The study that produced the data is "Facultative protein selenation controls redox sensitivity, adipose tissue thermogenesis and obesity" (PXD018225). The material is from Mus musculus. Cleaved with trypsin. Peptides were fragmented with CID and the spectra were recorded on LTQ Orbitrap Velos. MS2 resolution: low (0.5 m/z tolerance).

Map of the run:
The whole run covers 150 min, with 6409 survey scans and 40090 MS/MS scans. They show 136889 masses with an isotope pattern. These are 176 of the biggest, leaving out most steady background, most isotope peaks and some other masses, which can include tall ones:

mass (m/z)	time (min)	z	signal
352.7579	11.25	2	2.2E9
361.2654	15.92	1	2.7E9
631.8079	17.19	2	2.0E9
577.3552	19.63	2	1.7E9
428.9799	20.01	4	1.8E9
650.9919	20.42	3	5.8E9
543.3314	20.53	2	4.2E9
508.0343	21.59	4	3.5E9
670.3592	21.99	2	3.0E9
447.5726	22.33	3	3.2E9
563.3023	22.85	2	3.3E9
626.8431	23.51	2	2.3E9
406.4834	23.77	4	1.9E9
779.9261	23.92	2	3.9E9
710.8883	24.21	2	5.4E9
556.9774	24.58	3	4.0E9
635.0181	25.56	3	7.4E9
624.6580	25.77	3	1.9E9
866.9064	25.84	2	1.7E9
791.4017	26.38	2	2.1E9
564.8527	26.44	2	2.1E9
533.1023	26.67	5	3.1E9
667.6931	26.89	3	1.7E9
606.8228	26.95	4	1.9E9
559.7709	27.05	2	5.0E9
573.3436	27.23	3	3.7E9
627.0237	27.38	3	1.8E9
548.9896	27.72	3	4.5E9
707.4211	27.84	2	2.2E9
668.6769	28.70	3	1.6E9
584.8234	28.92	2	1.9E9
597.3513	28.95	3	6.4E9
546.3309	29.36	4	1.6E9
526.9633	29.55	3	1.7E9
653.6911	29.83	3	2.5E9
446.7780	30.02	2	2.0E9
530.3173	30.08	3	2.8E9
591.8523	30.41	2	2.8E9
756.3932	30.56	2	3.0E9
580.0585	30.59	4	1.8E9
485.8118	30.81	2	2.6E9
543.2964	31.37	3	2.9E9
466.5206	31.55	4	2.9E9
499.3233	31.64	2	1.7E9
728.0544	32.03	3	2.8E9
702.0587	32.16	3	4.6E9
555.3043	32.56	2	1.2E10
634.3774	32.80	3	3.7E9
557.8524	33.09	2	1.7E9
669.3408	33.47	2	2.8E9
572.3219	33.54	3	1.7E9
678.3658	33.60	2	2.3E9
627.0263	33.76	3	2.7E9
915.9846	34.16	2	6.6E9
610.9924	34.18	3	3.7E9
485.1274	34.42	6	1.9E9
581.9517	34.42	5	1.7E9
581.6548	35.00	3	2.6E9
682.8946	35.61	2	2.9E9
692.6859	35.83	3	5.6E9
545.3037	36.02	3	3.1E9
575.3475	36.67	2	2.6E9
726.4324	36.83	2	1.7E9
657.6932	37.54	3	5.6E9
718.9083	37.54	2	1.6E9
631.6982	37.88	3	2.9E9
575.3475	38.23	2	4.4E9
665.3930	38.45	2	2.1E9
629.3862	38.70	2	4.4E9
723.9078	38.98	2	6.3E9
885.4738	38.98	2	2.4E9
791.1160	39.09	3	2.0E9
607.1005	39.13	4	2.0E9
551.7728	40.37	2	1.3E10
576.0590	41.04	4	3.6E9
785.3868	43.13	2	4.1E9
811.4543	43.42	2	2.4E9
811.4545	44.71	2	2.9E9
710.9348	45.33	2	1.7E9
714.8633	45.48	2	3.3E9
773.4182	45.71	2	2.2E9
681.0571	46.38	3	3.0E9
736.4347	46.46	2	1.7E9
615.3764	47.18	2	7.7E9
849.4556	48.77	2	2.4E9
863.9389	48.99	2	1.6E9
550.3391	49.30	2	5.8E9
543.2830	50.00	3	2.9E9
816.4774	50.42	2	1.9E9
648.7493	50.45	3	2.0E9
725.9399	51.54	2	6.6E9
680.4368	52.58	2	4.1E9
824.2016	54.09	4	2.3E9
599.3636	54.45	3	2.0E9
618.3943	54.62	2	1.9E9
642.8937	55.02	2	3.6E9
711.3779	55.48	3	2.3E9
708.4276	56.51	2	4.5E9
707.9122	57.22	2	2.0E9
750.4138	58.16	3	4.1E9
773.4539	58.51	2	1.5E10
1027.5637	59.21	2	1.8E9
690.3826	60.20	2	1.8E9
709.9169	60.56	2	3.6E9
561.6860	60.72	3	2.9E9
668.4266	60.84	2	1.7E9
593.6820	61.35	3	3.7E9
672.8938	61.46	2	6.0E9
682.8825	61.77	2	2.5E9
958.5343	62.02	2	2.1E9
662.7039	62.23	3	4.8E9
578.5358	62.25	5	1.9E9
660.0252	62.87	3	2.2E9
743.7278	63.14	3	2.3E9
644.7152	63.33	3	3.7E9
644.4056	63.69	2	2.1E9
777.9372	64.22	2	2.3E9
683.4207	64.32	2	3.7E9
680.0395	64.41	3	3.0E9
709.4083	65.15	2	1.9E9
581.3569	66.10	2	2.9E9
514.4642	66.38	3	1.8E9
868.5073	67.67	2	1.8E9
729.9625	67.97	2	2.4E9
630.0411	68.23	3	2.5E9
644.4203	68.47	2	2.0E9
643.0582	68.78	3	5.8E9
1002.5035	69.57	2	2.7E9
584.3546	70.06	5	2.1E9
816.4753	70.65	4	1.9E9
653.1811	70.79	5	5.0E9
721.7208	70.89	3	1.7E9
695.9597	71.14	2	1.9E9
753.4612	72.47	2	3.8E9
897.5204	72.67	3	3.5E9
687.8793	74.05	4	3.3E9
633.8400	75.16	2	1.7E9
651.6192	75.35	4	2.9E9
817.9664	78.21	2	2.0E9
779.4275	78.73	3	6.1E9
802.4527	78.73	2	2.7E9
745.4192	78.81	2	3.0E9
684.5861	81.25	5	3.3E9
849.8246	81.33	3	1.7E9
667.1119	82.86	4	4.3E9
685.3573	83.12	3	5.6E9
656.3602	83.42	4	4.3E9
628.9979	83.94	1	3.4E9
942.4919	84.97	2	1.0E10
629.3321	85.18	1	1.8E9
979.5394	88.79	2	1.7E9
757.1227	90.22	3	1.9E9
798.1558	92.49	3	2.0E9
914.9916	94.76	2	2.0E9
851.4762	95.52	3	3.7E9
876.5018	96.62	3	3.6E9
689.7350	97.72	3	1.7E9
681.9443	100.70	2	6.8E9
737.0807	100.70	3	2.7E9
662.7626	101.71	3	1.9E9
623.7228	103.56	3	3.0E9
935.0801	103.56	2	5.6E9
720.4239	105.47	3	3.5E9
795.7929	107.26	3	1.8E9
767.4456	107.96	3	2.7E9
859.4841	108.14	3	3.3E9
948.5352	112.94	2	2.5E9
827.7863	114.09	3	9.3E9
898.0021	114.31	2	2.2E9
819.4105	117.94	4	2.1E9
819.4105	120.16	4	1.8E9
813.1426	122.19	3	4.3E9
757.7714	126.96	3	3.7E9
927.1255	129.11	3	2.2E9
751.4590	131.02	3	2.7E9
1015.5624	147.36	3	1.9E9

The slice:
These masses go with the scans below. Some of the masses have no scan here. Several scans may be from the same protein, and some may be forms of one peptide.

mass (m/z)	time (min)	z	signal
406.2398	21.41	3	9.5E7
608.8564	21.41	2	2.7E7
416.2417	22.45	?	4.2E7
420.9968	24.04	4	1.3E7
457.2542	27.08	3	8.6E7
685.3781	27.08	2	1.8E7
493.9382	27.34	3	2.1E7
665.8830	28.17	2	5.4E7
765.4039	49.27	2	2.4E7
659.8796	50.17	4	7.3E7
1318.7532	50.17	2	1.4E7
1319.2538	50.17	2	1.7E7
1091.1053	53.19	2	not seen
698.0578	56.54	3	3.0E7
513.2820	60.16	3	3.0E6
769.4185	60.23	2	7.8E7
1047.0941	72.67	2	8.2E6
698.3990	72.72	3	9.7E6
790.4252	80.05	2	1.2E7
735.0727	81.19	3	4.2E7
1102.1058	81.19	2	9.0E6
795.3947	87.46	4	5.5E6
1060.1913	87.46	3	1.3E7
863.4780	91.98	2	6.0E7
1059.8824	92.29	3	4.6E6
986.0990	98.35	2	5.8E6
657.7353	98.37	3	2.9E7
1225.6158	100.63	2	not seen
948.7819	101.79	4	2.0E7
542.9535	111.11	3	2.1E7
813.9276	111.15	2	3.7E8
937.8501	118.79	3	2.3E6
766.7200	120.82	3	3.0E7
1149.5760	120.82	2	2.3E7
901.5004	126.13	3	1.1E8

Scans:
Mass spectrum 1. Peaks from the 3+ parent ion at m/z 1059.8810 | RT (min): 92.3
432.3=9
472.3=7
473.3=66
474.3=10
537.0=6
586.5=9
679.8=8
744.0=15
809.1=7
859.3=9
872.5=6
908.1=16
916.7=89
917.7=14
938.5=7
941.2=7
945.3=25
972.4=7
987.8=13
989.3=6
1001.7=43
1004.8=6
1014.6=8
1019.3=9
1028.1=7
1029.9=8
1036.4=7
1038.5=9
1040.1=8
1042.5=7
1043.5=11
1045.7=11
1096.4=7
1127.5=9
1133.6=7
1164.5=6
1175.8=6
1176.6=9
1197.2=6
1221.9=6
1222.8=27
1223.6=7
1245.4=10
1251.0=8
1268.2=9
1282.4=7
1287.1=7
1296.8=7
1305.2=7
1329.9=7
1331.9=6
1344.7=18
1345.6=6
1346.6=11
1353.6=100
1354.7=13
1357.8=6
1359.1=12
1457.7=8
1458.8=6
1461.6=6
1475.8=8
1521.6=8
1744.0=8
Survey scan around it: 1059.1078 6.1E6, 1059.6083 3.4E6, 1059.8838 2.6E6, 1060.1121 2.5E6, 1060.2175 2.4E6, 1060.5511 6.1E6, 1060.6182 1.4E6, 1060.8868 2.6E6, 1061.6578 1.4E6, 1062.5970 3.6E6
Fragment annotation: 472.3 [b(4)++], 473.3 [y(2) or b(2)], 537.0 [b(5)++], 586.5 [b(3) or b(6)++], 679.8 [b(7)++], 744.0 [b(8)++], 859.3 [b(10)++], 916.7 [b(11)++], 945.3 [b(12)++ or y(20)+++], 1001.7 [b(13)++], 1043.5 [y(7)-H2O], 1164.5 [b(16)++], 1176.6 [y(8)], 1296.8 [y(18)++], 1346.6 [y(10)], 1353.6 [y(19)++ or b(19)++], 1357.8 [b(7)], 1461.6 [y(11)]
Likeliest peptide: [TMT6plex]-DQLK[TMT6plex]EVWEETDGLDPNDFDPK[TMT6plex], 99%
Protein: Nucleobindin-2 (Nucb2, P81117)

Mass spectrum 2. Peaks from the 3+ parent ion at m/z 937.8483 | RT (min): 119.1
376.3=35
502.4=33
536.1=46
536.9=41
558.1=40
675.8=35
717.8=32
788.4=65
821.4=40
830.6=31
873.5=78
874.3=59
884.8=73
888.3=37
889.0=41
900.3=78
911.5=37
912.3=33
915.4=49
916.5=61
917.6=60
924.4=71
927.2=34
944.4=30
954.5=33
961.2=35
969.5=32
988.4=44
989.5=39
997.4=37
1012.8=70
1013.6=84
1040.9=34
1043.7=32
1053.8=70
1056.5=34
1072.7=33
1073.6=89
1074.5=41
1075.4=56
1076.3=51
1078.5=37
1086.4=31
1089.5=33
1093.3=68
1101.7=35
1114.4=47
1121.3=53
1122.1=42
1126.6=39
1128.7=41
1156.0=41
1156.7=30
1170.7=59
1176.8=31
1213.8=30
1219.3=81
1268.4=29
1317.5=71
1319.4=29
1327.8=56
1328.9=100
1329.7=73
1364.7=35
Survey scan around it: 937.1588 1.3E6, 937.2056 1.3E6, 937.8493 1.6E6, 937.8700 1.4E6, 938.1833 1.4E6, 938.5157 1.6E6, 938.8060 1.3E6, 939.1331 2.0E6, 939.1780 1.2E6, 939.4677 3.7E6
Fragment annotation: no assignments
Likeliest peptide: unknown

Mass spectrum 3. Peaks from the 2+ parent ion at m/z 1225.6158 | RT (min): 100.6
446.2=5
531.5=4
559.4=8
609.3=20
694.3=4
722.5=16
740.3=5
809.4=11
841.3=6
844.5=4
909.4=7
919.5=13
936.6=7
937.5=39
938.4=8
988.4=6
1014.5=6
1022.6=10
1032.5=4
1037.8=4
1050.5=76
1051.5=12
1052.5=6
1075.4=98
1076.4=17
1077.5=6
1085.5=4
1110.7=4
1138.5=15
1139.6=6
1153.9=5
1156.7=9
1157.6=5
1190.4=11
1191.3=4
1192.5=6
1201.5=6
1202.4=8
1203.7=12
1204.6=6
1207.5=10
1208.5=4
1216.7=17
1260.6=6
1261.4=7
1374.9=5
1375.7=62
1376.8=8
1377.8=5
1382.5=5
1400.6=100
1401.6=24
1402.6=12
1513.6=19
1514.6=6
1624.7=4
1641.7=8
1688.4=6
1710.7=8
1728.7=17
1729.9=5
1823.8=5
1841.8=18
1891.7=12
Fragment annotation: 446.2 [b(2)], 531.5 [a(3)], 559.4 [b(3)], 609.3 [y(5)], 694.3 [a(4)], 722.5 [b(4)], 740.3 [y(6)], 809.4 [b(5)], 841.3 [y(7)], 909.4 [a(6)], 919.5 [b(6)-H2O], 937.5 [b(6)], 938.4 [b(6) M+1], 988.4 [y(8)], 1022.6 [a(7)], 1032.5 [b(7)-H2O], 1050.5 [b(7)], 1051.5 [b(7) M+1], 1075.4 [y(9)], 1076.4 [y(9) M+1], 1190.4 [y(10)], 1191.3 [y(10) M+1], 1216.7 [prec-H2O++], 1260.6 [b(9)], 1375.7 [b(10)], 1376.8 [b(10) M+1], 1382.5 [y(12)-H2O], 1400.6 [y(12)], 1401.6 [y(12) M+1], 1513.6 [y(13)], 1514.6 [y(13) M+1], 1624.7 [y(14)-NH3], 1641.7 [y(14)], 1728.7 [y(15)], 1729.9 [y(15) M+1], 1823.8 [b(14)-H2O], 1841.8 [b(14)], 1891.7 [y(16)]
Likeliest peptide: [TMT6plex]-ESLYSQLPIDSFTMPSYSR, 99%
Protein: Phosphatidylinositol 4,5-bisphosphate 3-kinase catalytic subunit alpha isoform (Pik3ca, P42337)

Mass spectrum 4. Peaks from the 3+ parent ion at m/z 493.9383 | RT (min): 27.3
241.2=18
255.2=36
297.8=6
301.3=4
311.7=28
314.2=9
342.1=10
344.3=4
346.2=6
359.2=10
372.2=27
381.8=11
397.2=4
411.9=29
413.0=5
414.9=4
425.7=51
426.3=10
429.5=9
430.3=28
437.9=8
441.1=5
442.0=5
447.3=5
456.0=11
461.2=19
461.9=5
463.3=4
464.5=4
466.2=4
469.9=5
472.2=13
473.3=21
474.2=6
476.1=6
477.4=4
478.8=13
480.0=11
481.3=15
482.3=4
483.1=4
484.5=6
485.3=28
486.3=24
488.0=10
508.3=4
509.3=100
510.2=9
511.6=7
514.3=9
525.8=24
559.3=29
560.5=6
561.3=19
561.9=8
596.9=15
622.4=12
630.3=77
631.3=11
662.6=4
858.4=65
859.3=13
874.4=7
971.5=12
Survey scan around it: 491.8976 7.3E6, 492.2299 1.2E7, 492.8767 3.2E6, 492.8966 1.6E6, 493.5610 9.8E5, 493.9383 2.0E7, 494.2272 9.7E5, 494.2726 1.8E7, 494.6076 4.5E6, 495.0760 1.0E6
Fragment annotation: 255.2 [b(3)++], 301.3 [b(1)], 311.7 [b(4)++], 344.3 [a(2)], 359.2 [y(3)], 372.2 [b(2)], 425.7 [b(5)++], 430.3 [y(4)], 461.2 [b(6)++], 481.3 [a(3)], 488.0 [prec-H2O+++], 509.3 [b(3)], 510.2 [b(3) M+1], 525.8 [b(7)++], 559.3 [y(5)], 560.5 [y(5) M+1], 561.3 [b(8)++], 596.9 [b(9)++], 622.4 [b(4)], 630.3 [y(6)], 631.3 [y(6) M+1], 858.4 [y(7)], 859.3 [y(7) M+1], 971.5 [y(8)]
Likeliest peptide: [TMT6plex]-AAHLC[Nethylmaleimide]AEAALR, 99%
Protein: Proliferation-associated protein 2G4 (Pa2g4, P50580)

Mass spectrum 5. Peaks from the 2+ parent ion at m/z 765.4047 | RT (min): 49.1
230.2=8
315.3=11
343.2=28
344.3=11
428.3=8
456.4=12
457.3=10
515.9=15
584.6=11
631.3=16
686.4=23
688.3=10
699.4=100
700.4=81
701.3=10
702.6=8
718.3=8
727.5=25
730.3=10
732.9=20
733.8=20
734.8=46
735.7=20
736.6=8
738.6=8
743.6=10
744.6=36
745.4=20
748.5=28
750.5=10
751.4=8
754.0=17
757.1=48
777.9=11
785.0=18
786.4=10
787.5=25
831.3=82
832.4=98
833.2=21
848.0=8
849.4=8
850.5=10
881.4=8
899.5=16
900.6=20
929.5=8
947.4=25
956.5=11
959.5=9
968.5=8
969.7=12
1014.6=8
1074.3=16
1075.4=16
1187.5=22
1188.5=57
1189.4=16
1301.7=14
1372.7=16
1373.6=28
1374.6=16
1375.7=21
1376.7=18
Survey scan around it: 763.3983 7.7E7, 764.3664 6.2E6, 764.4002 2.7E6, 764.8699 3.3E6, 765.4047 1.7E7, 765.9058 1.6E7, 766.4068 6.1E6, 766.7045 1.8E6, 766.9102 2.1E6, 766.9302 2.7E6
Fragment annotation: 315.3 [a(1)], 343.2 [b(1)], 428.3 [a(2)], 456.4 [b(2)], 631.3 [y(5)], 699.4 [b(4)], 786.4 [b(5)], 831.3 [y(7)], 881.4 [b(6)-H2O], 899.5 [b(6)], 929.5 [y(8)-NH3], 956.5 [b(7)], 1074.3 [y(9)], 1187.5 [y(10)]
Likeliest peptide: [TMT6plex]-ILQDSLGGNC[Nethylmaleimide]R, 99%
Protein: Kinesin-1 heavy chain (Kif5b, Q61768) (or a close relative)

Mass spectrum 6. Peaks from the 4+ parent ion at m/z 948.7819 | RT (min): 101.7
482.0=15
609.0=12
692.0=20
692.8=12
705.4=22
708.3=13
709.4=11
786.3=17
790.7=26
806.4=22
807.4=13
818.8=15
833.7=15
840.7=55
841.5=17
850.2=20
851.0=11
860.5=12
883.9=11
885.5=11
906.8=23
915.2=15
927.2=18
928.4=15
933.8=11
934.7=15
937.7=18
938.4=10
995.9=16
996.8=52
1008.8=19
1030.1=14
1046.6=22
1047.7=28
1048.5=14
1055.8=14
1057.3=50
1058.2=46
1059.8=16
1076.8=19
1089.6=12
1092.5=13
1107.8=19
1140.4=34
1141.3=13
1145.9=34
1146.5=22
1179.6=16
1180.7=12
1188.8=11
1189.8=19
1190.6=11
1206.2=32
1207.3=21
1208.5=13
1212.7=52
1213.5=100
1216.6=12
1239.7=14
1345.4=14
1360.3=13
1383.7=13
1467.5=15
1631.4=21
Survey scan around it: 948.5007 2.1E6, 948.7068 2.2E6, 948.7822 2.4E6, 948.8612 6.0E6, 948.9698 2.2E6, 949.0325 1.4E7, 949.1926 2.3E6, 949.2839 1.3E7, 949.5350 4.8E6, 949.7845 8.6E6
Fragment annotation: 482.0 [b(6)++], 609.0 [y(10)++], 692.0 [b(10)++], 708.3 [y(12)++], 806.4 [b(5)], 807.4 [b(5) M+1], 840.7 [b(13)++], 850.2 [y(16)++], 860.5 [y(6)], 906.8 [y(26)+++], 1008.8 [y(19)++], 1046.6 [y(8)], 1047.7 [b(17)++ or a(7)], 1057.3 [y(20)++], 1107.8 [y(21)++], 1140.4 [b(20)++], 1145.9 [y(9) or y(32)+++], 1189.8 [b(21)++], 1216.6 [y(10)]
Likeliest peptide: [TMT6plex]-QGLYDRLPPLPVTPGMEGAGVVVAVGEGVGDRK[TMT6plex], 99%
Protein: Synaptic vesicle membrane protein VAT-1 homolog (Vat1, Q62465)

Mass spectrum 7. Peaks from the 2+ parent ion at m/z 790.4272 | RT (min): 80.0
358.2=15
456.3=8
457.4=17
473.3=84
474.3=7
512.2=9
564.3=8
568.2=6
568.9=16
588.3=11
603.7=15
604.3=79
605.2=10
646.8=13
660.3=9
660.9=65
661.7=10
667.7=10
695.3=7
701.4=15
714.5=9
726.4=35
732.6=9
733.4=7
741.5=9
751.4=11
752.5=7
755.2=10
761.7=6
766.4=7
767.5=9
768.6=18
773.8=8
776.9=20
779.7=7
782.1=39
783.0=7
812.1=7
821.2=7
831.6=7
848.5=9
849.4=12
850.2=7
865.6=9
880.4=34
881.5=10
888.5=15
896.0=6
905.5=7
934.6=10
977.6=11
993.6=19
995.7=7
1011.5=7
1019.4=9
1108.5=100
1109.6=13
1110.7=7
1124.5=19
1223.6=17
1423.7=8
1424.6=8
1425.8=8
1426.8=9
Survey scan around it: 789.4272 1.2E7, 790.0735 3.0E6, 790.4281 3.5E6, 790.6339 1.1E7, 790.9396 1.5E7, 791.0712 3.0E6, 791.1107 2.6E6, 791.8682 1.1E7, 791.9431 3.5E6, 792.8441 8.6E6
Fragment annotation: 456.3 [y(2)-NH3], 473.3 [y(2)], 474.3 [y(2) M+1], 568.2 [b(3)-H2O], 701.4 [b(4)], 714.5 [y(5)-H2O], 732.6 [y(5)], 848.5 [b(5)], 977.6 [y(7)-NH3], 1108.5 [y(8)], 1109.6 [y(8) M+1]
Likeliest peptide: [TMT6plex]-ELNDM[Oxidation]ASTPK[TMT6plex], 95%
Protein: Sushi, von Willebrand factor type A, EGF and pentraxin domain-containing protein 1 (Svep1, A2AVA0)

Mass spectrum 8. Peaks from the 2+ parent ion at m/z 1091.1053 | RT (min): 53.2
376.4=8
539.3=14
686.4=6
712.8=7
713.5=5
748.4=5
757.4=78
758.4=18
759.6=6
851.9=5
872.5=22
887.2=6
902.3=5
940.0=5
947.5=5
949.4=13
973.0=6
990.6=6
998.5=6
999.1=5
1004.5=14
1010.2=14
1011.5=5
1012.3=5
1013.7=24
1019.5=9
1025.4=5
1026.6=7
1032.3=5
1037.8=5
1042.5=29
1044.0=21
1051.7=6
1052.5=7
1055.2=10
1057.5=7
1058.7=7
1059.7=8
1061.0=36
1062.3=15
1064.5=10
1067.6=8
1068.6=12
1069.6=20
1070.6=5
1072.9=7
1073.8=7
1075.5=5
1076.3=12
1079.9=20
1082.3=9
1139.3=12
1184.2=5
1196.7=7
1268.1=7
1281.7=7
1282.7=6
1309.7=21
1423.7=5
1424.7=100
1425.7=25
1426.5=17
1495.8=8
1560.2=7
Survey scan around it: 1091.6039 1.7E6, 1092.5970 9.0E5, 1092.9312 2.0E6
Fragment annotation: 539.3 [y(2)], 686.4 [y(3)], 712.8 [b(8)++], 757.4 [y(4)], 758.4 [y(4) M+1], 872.5 [y(5)], 1025.4 [y(7)-NH3], 1042.5 [y(7)], 1082.3 [prec-H2O++], 1196.7 [b(6)], 1281.7 [a(7)], 1309.7 [b(7)], 1424.7 [b(8)], 1425.7 [b(8) M+1], 1495.8 [b(9)]
Likeliest peptide: [TMT6plex]-MYK[TMT6plex]EEGLN[Deamidated]AFYK[TMT6plex], 99%
Protein: Solute carrier family 25 member 3 (Slc25a3, Q8VEM8)

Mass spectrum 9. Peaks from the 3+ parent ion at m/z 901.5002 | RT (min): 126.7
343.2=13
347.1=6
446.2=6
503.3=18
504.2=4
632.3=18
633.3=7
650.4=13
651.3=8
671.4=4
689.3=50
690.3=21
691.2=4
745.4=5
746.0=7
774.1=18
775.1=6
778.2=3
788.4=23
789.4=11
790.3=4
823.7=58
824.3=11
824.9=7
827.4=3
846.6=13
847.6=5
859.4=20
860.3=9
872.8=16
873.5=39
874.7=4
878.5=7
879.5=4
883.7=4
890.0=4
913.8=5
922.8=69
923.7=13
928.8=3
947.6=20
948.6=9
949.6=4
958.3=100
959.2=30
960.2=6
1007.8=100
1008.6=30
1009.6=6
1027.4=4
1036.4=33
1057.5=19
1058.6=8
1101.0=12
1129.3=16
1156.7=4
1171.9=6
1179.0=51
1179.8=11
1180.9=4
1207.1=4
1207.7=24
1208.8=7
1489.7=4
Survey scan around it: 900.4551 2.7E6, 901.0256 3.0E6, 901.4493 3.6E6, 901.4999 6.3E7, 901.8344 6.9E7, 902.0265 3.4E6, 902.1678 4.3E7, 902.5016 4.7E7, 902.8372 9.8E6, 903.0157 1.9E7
Fragment annotation: 343.2 [b(1)], 347.1 [y(3)], 446.2 [y(4)], 503.3 [y(5)], 504.2 [y(5) M+1], 632.3 [y(6)], 633.3 [y(6) M+1], 650.4 [b(4)], 689.3 [y(7)], 690.3 [y(7) M+1], 745.4 [b(13)++], 774.1 [b(14)++], 788.4 [y(8)], 789.4 [y(8) M+1], 823.7 [b(15)++], 846.6 [b(6)], 847.6 [b(6) M+1], 859.4 [y(9)], 860.3 [y(9) M+1], 878.5 [y(19)++], 922.8 [b(17)++], 947.6 [b(7)], 948.6 [b(7) M+1], 958.3 [b(18)++], 1007.8 [b(19)++], 1036.4 [b(20)++], 1057.5 [y(11)], 1058.6 [y(11) M+1], 1101.0 [b(21)++], 1129.3 [b(22)++], 1156.7 [y(12)], 1179.0 [b(23)++], 1207.7 [b(24)++], 1489.7 [b(13)]
Likeliest peptide: [TMT6plex]-LPPLPVTPGMEGAGVVVAVGEGVGDR, 99%
Protein: Synaptic vesicle membrane protein VAT-1 homolog (Vat1, Q62465)

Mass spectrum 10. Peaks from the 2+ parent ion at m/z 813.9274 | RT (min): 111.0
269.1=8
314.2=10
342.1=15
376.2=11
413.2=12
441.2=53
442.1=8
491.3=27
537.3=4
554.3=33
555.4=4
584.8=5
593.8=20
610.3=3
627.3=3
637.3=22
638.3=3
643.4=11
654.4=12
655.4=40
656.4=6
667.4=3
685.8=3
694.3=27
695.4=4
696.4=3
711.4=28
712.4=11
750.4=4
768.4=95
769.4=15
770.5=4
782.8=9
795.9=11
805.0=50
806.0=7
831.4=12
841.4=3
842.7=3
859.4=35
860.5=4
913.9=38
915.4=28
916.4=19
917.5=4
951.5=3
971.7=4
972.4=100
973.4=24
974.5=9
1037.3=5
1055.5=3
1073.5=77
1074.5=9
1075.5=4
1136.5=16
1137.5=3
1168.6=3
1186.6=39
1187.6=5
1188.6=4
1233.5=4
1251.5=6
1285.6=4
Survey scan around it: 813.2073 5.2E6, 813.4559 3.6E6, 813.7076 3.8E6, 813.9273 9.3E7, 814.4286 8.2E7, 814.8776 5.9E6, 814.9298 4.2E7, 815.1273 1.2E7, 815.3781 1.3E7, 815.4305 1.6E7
Fragment annotation: 314.2 [a(2)], 342.1 [b(2)], 376.2 [y(1)], 413.2 [a(3)], 441.2 [b(3)], 442.1 [b(3) M+1], 491.3 [y(2)], 554.3 [b(4)], 555.4 [b(4) M+1], 584.8 [y(9)-H2O++], 593.8 [y(9)++], 627.3 [a(5)], 637.3 [b(5)-H2O or y(3)-NH3], 643.4 [y(10)++], 654.4 [y(3)], 655.4 [b(5)], 656.4 [b(5) M+1], 694.3 [b(6)-H2O or y(4)-NH3], 711.4 [y(4)], 712.4 [b(6)], 750.4 [y(5)-H2O], 768.4 [y(5)], 769.4 [y(5) M+1], 805.0 [prec-H2O++], 841.4 [b(7)-H2O], 859.4 [b(7)], 860.5 [b(7) M+1], 915.4 [y(6)], 972.4 [y(7)], 1055.5 [y(8)-H2O], 1073.5 [y(8)], 1074.5 [y(8) M+1], 1136.5 [b(10)], 1137.5 [b(10) M+1], 1168.6 [y(9)-H2O], 1186.6 [y(9)], 1187.6 [y(9) M+1], 1233.5 [b(11)-H2O], 1251.5 [b(11)], 1285.6 [y(10)]
Likeliest peptide: C[Nethylmaleimide]LVLTGFGGYDK[TMT6plex], 99%
Protein: Synaptic vesicle membrane protein VAT-1 homolog (Vat1, Q62465)

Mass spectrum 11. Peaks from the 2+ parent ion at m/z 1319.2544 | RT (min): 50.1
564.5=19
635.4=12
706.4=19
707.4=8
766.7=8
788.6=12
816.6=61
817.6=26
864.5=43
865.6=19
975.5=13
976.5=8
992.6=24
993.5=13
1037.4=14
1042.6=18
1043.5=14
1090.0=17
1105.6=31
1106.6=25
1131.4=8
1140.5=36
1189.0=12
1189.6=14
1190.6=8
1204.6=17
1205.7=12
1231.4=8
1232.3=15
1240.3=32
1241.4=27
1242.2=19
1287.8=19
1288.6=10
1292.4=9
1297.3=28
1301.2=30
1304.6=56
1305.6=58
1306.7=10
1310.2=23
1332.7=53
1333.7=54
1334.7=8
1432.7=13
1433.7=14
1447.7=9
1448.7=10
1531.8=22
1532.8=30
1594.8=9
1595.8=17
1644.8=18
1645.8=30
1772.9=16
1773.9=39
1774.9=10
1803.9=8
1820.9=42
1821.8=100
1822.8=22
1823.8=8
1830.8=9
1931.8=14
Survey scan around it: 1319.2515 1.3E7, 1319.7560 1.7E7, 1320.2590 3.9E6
Fragment annotation: 564.5 [y(3)], 635.4 [y(4)], 706.4 [y(5)], 707.4 [y(5) M+1], 788.6 [a(3)], 816.6 [b(3)], 817.6 [b(3) M+1], 864.5 [y(7)], 865.6 [y(7) M+1], 975.5 [y(8)-NH3], 976.5 [y(8)-NH3 M+1], 992.6 [y(8)], 993.5 [y(8) M+1], 1042.6 [b(5)], 1043.5 [b(5) M+1], 1105.6 [y(9)], 1106.6 [y(9) M+1], 1140.5 [y(17)++], 1189.6 [b(6)], 1190.6 [b(6) M+1], 1204.6 [y(10)], 1205.7 [y(10) M+1], 1304.6 [b(7)], 1332.7 [y(11)], 1333.7 [y(11) M+1], 1432.7 [b(8)], 1433.7 [b(8) M+1], 1447.7 [y(12)], 1448.7 [y(12) M+1], 1531.8 [b(9)], 1594.8 [y(13)], 1644.8 [b(10)], 1772.9 [b(11)], 1803.9 [y(15)-NH3], 1820.9 [y(15)]
Likeliest peptide: [TMT6plex]-QTK[TMT6plex]PEFDQVLQGTAASTK[TMT6plex] at M+1, 95%
Protein: Exocyst complex component 7 (Exoc7, O35250)

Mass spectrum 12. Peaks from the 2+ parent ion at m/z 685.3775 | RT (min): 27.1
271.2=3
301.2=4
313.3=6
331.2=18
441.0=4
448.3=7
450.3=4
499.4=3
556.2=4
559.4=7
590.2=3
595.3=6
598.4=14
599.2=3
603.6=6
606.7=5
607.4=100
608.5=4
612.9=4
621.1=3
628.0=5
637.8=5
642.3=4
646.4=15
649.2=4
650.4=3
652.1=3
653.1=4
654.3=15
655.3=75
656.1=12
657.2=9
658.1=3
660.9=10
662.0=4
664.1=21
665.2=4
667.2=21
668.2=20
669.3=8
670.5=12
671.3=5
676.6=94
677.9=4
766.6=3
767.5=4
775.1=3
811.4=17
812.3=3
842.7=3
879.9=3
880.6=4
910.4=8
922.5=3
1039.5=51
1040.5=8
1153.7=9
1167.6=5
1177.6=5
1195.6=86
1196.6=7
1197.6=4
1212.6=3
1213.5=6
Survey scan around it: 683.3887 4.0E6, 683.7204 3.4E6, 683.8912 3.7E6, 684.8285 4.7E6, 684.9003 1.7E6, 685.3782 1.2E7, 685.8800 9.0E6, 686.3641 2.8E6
Fragment annotation: 301.2 [b(1)], 331.2 [y(2)], 448.3 [b(2)], 559.4 [y(4)], 595.3 [b(3)], 598.4 [b(8)++], 654.3 [a(4)], 670.5 [y(5)-H2O], 676.6 [prec-H2O++], 811.4 [b(5)], 812.3 [b(5) M+1], 910.4 [b(6)], 922.5 [y(7)], 1039.5 [b(7)], 1040.5 [b(7) M+1], 1177.6 [b(8)-H2O], 1195.6 [b(8)], 1196.6 [b(8) M+1]
Likeliest peptide: [TMT6plex]-AFFSEVERR, 99%
Protein: Proliferation-associated protein 2G4 (Pa2g4, P50580)

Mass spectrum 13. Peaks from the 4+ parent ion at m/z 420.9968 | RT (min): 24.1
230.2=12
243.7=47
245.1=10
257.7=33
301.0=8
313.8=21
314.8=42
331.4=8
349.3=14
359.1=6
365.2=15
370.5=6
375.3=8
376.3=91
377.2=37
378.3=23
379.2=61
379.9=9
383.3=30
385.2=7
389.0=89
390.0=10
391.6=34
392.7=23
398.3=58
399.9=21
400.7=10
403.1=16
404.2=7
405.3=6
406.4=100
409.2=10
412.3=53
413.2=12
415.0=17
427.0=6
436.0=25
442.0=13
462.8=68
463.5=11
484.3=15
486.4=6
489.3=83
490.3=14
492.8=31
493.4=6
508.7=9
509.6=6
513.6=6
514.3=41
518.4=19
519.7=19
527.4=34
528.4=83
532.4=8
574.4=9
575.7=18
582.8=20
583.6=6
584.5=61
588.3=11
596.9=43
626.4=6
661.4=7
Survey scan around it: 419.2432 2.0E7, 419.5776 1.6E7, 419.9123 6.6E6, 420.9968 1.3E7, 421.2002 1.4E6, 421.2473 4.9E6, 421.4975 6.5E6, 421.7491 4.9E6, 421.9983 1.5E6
Fragment annotation: 257.7 [b(2)++], 314.8 [b(3)++], 349.3 [a(1) or y(4)++], 376.3 [y(1)], 379.2 [b(4)++], 406.4 [y(5)++], 462.8 [y(6)++], 486.4 [a(2)], 489.3 [y(2)], 490.3 [y(2) M+1], 492.8 [b(6)++], 514.3 [b(2)], 527.4 [y(7)++], 528.4 [b(7)++], 584.5 [y(8)++], 596.9 [b(8)++], 626.4 [y(3)]
Likeliest peptide: [TMT6plex]-FHNELNAHIK[TMT6plex], 99%
Protein: Nucleoprotein TPR (Tpr, F6ZDS4)

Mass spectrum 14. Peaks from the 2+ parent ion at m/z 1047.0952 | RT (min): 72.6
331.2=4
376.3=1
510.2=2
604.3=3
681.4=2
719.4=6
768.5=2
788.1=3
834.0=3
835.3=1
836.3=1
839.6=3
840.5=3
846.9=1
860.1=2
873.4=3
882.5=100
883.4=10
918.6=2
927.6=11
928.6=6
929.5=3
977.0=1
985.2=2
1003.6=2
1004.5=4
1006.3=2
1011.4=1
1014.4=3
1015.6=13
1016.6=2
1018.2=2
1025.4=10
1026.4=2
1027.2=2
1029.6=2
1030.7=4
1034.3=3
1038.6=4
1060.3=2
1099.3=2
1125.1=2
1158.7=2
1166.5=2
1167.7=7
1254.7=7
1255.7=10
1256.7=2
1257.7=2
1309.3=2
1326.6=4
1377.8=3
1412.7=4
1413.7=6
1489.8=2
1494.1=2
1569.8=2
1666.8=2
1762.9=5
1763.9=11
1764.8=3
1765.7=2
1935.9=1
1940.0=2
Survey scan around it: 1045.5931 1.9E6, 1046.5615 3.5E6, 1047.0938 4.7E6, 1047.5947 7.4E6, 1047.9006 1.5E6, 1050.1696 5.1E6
Fragment annotation: 331.2 [b(1)], 376.3 [y(1)], 604.3 [y(2)], 681.4 [b(5)], 768.5 [b(6)], 839.6 [b(7)], 882.5 [y(14)++], 927.6 [y(5)], 928.6 [y(5) M+1], 1166.5 [b(10)], 1254.7 [y(8)], 1412.7 [y(10)], 1489.8 [b(13)], 1762.9 [y(14)]
Likeliest peptide: [TMT6plex]-TPPGVSAPTEPLLC[Nethylmaleimide]K[TMT6plex], 99%
Protein: RNA-binding motif, single-stranded-interacting protein 1 (Rbms1, Q91W59)

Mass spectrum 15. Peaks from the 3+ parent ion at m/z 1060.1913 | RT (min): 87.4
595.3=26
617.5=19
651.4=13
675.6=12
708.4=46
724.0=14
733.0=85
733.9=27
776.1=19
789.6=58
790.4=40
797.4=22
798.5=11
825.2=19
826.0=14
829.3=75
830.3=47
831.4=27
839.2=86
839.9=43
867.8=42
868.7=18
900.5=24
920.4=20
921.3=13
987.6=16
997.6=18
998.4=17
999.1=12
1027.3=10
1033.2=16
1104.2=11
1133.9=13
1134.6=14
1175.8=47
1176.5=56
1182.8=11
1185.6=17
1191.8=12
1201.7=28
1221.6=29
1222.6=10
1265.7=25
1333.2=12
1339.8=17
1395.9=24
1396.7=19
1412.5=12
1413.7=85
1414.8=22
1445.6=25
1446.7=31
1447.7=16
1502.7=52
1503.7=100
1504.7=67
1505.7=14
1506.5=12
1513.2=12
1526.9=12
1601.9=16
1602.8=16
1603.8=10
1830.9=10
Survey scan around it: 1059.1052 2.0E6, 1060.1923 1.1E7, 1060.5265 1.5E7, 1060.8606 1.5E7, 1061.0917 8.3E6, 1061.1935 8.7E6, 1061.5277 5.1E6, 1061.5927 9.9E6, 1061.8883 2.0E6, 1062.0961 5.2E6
Fragment annotation: 675.6 [b(9)++], 733.0 [b(10)++], 789.6 [b(11)++], 797.4 [y(6)], 798.5 [y(6) M+1], 829.3 [b(4)], 830.3 [b(4) M+1], 839.2 [b(12)++], 867.8 [b(13)++], 997.6 [b(15)++ or y(8)], 1027.3 [b(6)], 1175.8 [y(21)++], 1185.6 [y(10)], 1191.8 [b(19)++], 1221.6 [b(8)], 1222.6 [b(8) M+1], 1445.6 [y(12)], 1446.7 [b(10)-H2O], 1447.7 [b(10)-H2O M+1], 1502.7 [y(13) or b(24)++], 1601.9 [y(14)], 1602.8 [y(14) M+1], 1830.9 [b(14)]
Likeliest peptide: [TMT6plex]-QC[Nethylmaleimide]QDPTGHQDLVGPYSTTVFFISQR, 99%
Protein: Fibronectin type-III domain-containing protein 3A (Fndc3a, Q8BX90)

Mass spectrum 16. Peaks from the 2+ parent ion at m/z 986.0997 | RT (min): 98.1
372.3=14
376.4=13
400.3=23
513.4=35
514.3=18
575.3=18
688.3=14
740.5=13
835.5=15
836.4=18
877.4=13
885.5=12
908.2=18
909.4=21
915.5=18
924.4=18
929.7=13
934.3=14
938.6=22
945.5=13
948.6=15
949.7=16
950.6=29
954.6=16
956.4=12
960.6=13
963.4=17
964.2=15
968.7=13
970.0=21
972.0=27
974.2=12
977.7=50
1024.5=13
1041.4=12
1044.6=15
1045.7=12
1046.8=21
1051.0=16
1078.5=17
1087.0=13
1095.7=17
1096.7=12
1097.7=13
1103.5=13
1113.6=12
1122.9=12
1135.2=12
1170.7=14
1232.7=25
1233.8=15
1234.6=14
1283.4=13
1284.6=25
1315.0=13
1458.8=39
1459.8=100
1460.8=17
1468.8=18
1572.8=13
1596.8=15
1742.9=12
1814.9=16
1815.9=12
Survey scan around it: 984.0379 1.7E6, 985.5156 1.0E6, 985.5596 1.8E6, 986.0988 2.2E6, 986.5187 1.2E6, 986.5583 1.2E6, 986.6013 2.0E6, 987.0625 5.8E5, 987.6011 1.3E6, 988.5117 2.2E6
Fragment annotation: 372.3 [a(2)], 376.4 [y(1)], 400.3 [b(2)], 513.4 [b(3)], 575.3 [y(3)], 835.5 [y(5)], 948.6 [y(6)], 1095.7 [y(7)], 1096.7 [y(7) M+1], 1232.7 [y(8)], 1233.8 [y(8) M+1], 1458.8 [y(10)]
Likeliest peptide: [TMT6plex]-GLLPEHFLFLAQK[TMT6plex], 99%
Protein: Signal transducer and transcription activator 6 (Stat6, P52633)

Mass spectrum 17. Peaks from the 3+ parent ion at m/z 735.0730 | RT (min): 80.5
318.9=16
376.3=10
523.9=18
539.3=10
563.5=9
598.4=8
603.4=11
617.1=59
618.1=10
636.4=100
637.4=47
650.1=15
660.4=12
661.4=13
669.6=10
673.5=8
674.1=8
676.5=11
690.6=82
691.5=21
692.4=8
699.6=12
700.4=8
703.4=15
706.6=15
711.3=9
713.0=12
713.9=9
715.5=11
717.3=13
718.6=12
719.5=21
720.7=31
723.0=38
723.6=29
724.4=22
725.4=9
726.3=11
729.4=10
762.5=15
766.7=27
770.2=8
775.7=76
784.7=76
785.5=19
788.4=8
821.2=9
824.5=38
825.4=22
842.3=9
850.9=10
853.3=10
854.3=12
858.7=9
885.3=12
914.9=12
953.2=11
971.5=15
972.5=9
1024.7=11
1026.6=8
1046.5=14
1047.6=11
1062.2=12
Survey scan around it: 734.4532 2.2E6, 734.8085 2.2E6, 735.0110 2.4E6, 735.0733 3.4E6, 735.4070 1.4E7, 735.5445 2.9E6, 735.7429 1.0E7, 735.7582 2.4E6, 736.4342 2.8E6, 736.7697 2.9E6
Fragment annotation: 376.3 [y(1)], 523.9 [b(7)++], 539.3 [y(2)], 617.1 [b(8)++], 636.4 [y(3)], 637.4 [y(3) M+1], 690.6 [b(9)++], 729.4 [prec-H2O+++], 784.7 [b(11)++], 824.5 [y(5)], 825.4 [y(5) M+1], 914.9 [b(13)++], 971.5 [y(6)], 972.5 [y(6) M+1], 1046.5 [b(7)], 1047.6 [b(7) M+1]
Likeliest peptide: [TMT6plex]-RPDTSFLWFTSPYK[TMT6plex], 99%
Protein: Dysferlin (Dysf, Q9ESD7)

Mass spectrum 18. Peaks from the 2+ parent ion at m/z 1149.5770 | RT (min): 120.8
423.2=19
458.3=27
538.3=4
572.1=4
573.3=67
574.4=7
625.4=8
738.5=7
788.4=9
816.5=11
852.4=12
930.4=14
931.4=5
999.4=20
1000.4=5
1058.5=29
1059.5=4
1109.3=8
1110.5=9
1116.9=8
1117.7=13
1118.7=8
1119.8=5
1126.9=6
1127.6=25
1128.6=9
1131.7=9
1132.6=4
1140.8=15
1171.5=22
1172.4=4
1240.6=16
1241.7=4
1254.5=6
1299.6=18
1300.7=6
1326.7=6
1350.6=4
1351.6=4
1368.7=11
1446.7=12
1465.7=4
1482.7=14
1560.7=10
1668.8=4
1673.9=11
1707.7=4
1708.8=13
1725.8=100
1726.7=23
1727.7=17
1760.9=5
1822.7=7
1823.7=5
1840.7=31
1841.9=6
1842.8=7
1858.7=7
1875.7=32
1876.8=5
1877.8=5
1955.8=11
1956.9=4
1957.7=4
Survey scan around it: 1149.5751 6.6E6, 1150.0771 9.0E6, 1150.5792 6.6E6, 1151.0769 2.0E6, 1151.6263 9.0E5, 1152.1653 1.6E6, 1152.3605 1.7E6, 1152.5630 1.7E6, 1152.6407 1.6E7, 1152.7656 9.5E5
Fragment annotation: 423.2 [y(3)], 458.3 [b(2)], 538.3 [y(4)], 573.3 [b(3)], 574.4 [b(3) M+1], 625.4 [y(5)], 738.5 [y(6)], 788.4 [a(5)], 816.5 [b(5)], 852.4 [y(7)], 930.4 [b(6)], 931.4 [b(6) M+1], 999.4 [y(8)], 1000.4 [y(8) M+1], 1058.5 [b(7)], 1059.5 [b(7) M+1], 1110.5 [y(9)-NH3], 1127.6 [y(9)], 1128.6 [y(9) M+1], 1140.8 [prec-H2O++], 1171.5 [b(8)], 1172.4 [b(8) M+1], 1240.6 [y(10)], 1241.7 [y(10) M+1], 1299.6 [b(9)], 1300.7 [b(9) M+1], 1350.6 [y(11)-H2O], 1351.6 [y(11)-NH3], 1368.7 [y(11)], 1446.7 [b(10)], 1465.7 [y(12)-NH3], 1482.7 [y(12)], 1560.7 [b(11)], 1668.8 [y(13)], 1673.9 [b(12)], 1707.7 [y(14)-H2O], 1708.8 [y(14)-NH3], 1725.8 [y(14)], 1726.7 [y(14) M+1], 1760.9 [b(13)], 1822.7 [y(15)-H2O], 1823.7 [y(15)-H2O M+1], 1840.7 [y(15)], 1841.9 [y(15) M+1], 1875.7 [b(14)], 1876.8 [b(14) M+1], 1955.8 [y(16)], 1956.9 [y(16) M+1]
Likeliest peptide: [TMT6plex]-LDDGWNQIQFNLSDFTR, 99%
Protein: Cilia- and flagella-associated protein 20 (Cfap20, Q8BTU1)

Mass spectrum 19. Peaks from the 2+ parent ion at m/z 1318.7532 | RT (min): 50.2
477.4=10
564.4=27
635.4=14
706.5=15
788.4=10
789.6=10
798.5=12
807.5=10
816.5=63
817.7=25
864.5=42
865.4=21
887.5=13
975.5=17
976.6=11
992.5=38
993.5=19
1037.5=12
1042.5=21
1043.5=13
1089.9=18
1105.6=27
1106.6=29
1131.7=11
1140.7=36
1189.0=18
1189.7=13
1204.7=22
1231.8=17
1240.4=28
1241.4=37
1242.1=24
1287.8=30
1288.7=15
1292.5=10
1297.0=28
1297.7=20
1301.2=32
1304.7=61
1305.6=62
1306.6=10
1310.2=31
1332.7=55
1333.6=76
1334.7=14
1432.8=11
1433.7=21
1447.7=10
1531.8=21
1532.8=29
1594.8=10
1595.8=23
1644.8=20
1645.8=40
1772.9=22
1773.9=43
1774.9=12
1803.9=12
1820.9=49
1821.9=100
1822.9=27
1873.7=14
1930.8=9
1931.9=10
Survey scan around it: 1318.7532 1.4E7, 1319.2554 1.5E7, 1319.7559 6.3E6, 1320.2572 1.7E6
Fragment annotation: 477.4 [y(2)], 564.4 [y(3)], 635.4 [y(4)], 706.5 [y(5)], 788.4 [a(3)], 798.5 [b(3)-H2O], 807.5 [y(6)], 816.5 [b(3)], 817.7 [b(3) M+1], 864.5 [y(7)], 865.4 [y(7) M+1], 975.5 [y(8)-NH3], 976.6 [y(8)-NH3 M+1], 992.5 [y(8)], 993.5 [y(8) M+1], 1042.5 [b(5)], 1043.5 [b(5) M+1], 1105.6 [y(9)], 1189.7 [b(6)], 1204.7 [y(10)], 1304.7 [b(7)], 1305.6 [b(7) M+1], 1310.2 [prec-H2O++], 1332.7 [y(11)], 1432.8 [b(8)], 1447.7 [y(12)], 1531.8 [b(9)], 1594.8 [y(13)], 1644.8 [b(10)], 1772.9 [b(11)], 1803.9 [y(15)-NH3], 1820.9 [y(15)]
Likeliest peptide: [TMT6plex]-QTK[TMT6plex]PEFDQVLQGTAASTK[TMT6plex], 99%
Protein: Exocyst complex component 7 (Exoc7, O35250)

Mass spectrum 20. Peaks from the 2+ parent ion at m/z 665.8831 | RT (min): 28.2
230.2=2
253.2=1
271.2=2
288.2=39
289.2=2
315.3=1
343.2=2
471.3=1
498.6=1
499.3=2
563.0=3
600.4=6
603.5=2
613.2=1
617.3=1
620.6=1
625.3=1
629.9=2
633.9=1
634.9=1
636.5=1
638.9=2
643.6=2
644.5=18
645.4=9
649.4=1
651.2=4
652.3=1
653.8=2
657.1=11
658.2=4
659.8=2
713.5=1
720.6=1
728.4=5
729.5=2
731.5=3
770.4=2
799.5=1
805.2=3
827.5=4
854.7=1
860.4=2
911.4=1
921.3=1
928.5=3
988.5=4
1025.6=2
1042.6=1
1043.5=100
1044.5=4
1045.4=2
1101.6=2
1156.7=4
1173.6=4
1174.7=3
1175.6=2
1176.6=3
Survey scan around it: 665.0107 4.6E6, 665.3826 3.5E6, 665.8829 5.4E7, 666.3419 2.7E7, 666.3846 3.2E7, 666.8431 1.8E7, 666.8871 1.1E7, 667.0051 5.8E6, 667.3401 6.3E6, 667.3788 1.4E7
Fragment annotation: 288.2 [y(2)], 343.2 [b(1)], 600.4 [b(3)], 657.1 [prec-H2O++], 728.4 [b(4)], 729.5 [b(4) M+1], 731.5 [y(6)], 827.5 [b(5)], 860.4 [y(7)], 928.5 [b(6)], 988.5 [y(8)], 1025.6 [b(7)-H2O], 1043.5 [b(7)], 1044.5 [b(7) M+1], 1156.7 [b(8)]
Likeliest peptide: [TMT6plex]-LQEQVTDLR, 98%
Protein: Nucleoprotein TPR (Tpr, F6ZDS4)

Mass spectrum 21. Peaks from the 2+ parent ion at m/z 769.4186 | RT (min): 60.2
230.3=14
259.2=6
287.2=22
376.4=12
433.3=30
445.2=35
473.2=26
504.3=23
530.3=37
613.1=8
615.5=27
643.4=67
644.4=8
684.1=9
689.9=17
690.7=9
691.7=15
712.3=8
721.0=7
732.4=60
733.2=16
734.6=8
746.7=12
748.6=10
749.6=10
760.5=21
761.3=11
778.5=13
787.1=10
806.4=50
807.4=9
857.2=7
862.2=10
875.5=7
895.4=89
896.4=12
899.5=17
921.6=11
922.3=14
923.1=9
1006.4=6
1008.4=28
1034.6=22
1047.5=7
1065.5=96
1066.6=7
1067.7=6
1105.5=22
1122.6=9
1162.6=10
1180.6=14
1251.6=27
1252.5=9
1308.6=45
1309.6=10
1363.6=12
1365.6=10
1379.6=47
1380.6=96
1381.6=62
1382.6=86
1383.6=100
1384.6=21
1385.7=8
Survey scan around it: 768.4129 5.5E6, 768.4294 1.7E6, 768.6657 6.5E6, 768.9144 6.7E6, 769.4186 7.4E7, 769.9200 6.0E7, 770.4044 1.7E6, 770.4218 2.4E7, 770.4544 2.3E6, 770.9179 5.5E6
Fragment annotation: 259.2 [a(1)], 287.2 [b(1)], 376.4 [y(1)], 433.3 [y(2)], 445.2 [a(2)], 473.2 [b(2)], 504.3 [y(3)], 530.3 [b(3)], 643.4 [b(4)], 644.4 [b(4) M+1], 732.4 [y(4)], 733.2 [y(4) M+1], 760.5 [prec-H2O++], 806.4 [b(5)], 807.4 [b(5) M+1], 895.4 [y(5)], 896.4 [y(5) M+1], 1008.4 [y(6)], 1034.6 [b(6)], 1047.5 [y(7)-H2O], 1065.5 [y(7)], 1066.6 [y(7) M+1], 1105.5 [b(7)], 1162.6 [b(8)], 1251.6 [y(8)], 1252.5 [y(8) M+1]
Likeliest peptide: [TMT6plex]-GWGLYC[Nethylmaleimide]AGK[TMT6plex], 99%
Protein: Sepiapterin reductase (Spr, Q64105)

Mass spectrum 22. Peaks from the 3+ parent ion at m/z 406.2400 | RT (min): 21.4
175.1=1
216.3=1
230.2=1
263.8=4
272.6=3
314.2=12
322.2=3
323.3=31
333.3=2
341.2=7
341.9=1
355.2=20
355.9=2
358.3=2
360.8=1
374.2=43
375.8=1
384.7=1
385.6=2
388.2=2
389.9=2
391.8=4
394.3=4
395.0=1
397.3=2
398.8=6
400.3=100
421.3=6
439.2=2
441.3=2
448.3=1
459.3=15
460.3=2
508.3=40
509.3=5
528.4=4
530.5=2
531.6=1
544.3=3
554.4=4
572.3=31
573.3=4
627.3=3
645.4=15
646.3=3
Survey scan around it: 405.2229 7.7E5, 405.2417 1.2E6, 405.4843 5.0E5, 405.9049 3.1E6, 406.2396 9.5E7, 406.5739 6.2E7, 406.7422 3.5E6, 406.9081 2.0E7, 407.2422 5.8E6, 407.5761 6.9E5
Fragment annotation: 314.2 [y(5)-H2O++], 322.2 [y(2)], 323.3 [y(5)++], 355.2 [b(4)++], 398.8 [b(5)++], 400.3 [prec-H2O+++], 421.3 [y(3)], 441.3 [b(2)-H2O], 459.3 [b(2)], 460.3 [b(2) M+1], 508.3 [y(4)], 509.3 [y(4) M+1], 544.3 [a(3)], 554.4 [b(3)-H2O], 572.3 [b(3)], 573.3 [b(3) M+1], 627.3 [y(5)-H2O], 645.4 [y(5)], 646.3 [y(5) M+1]
Likeliest peptide: [TMT6plex]-QTIHSVFR, 99%
Protein: ATP-binding cassette sub-family D member 3 (Abcd3, P55096)

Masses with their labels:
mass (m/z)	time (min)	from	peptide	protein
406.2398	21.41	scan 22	[TMT6plex]-QTIHSVFR	Abcd3
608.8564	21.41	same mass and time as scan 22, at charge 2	[TMT6plex]-QTIHSVFR	Abcd3
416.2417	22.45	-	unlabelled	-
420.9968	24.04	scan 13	[TMT6plex]-FHNELNAHIK[TMT6plex]	Tpr
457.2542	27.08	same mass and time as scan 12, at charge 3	[TMT6plex]-AFFSEVERR	Pa2g4
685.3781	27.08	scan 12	[TMT6plex]-AFFSEVERR	Pa2g4
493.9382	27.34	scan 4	[TMT6plex]-AAHLC[Nethylmaleimide]AEAALR	Pa2g4
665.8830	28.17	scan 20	[TMT6plex]-LQEQVTDLR	Tpr
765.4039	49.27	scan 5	[TMT6plex]-ILQDSLGGNC[Nethylmaleimide]R	Kif5b (or a close relative)
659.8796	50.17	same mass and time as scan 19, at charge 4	[TMT6plex]-QTK[TMT6plex]PEFDQVLQGTAASTK[TMT6plex]	Exoc7
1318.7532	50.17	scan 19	[TMT6plex]-QTK[TMT6plex]PEFDQVLQGTAASTK[TMT6plex]	Exoc7
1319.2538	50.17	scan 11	[TMT6plex]-QTK[TMT6plex]PEFDQVLQGTAASTK[TMT6plex] at M+1	Exoc7
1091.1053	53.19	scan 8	[TMT6plex]-MYK[TMT6plex]EEGLN[Deamidated]AFYK[TMT6plex]	Slc25a3
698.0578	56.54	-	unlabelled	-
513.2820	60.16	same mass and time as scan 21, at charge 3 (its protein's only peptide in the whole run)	[TMT6plex]-GWGLYC[Nethylmaleimide]AGK[TMT6plex]	Spr (rests on one peptide)
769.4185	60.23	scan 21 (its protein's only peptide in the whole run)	[TMT6plex]-GWGLYC[Nethylmaleimide]AGK[TMT6plex]	Spr (rests on one peptide)
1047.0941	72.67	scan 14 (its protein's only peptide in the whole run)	[TMT6plex]-TPPGVSAPTEPLLC[Nethylmaleimide]K[TMT6plex]	Rbms1 (rests on one peptide)
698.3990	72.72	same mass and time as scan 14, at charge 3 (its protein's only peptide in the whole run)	[TMT6plex]-TPPGVSAPTEPLLC[Nethylmaleimide]K[TMT6plex]	Rbms1 (rests on one peptide)
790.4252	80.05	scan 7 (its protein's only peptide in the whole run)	[TMT6plex]-ELNDM[Oxidation]ASTPK[TMT6plex]	Svep1 (rests on one peptide)
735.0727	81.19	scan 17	[TMT6plex]-RPDTSFLWFTSPYK[TMT6plex]	Dysf
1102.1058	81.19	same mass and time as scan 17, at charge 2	[TMT6plex]-RPDTSFLWFTSPYK[TMT6plex]	Dysf
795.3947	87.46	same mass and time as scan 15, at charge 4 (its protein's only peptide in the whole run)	[TMT6plex]-QC[Nethylmaleimide]QDPTGHQDLVGPYSTTVFFISQR	Fndc3a (rests on one peptide)
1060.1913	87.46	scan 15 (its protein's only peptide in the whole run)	[TMT6plex]-QC[Nethylmaleimide]QDPTGHQDLVGPYSTTVFFISQR	Fndc3a (rests on one peptide)
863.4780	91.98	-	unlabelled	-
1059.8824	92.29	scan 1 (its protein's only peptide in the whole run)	[TMT6plex]-DQLK[TMT6plex]EVWEETDGLDPNDFDPK[TMT6plex]	Nucb2 (rests on one peptide)
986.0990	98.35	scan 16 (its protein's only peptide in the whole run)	[TMT6plex]-GLLPEHFLFLAQK[TMT6plex]	Stat6 (rests on one peptide)
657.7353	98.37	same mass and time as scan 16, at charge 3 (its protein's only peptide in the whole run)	[TMT6plex]-GLLPEHFLFLAQK[TMT6plex]	Stat6 (rests on one peptide)
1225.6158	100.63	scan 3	[TMT6plex]-ESLYSQLPIDSFTMPSYSR	Pik3ca
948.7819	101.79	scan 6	[TMT6plex]-QGLYDRLPPLPVTPGMEGAGVVVAVGEGVGDRK[TMT6plex]	Vat1
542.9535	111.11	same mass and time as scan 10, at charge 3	C[Nethylmaleimide]LVLTGFGGYDK[TMT6plex]	Vat1
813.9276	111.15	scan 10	C[Nethylmaleimide]LVLTGFGGYDK[TMT6plex]	Vat1
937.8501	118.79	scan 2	unlabelled	-
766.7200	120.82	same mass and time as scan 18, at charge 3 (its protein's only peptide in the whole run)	[TMT6plex]-LDDGWNQIQFNLSDFTR	Cfap20 (rests on one peptide)
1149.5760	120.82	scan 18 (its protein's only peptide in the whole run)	[TMT6plex]-LDDGWNQIQFNLSDFTR	Cfap20 (rests on one peptide)
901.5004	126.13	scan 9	[TMT6plex]-LPPLPVTPGMEGAGVVVAVGEGVGDR	Vat1

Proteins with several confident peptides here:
- Scans 4 and 12: 2 peptides of Proliferation-associated protein 2G4 (Pa2g4, P50580). These scans cover residues 145-155 and 264-272 of its 394 residues.
- Scans 6, 9 and 10: 3 peptides of Synaptic vesicle membrane protein VAT-1 homolog (Vat1, Q62465). These scans cover residues 63-74 and 110-142 of its 406 residues.
- Scans 13 and 20: 2 peptides of Nucleoprotein TPR (Tpr, F6ZDS4). These scans cover residues 349-358 and 774-782 of its 2431 residues.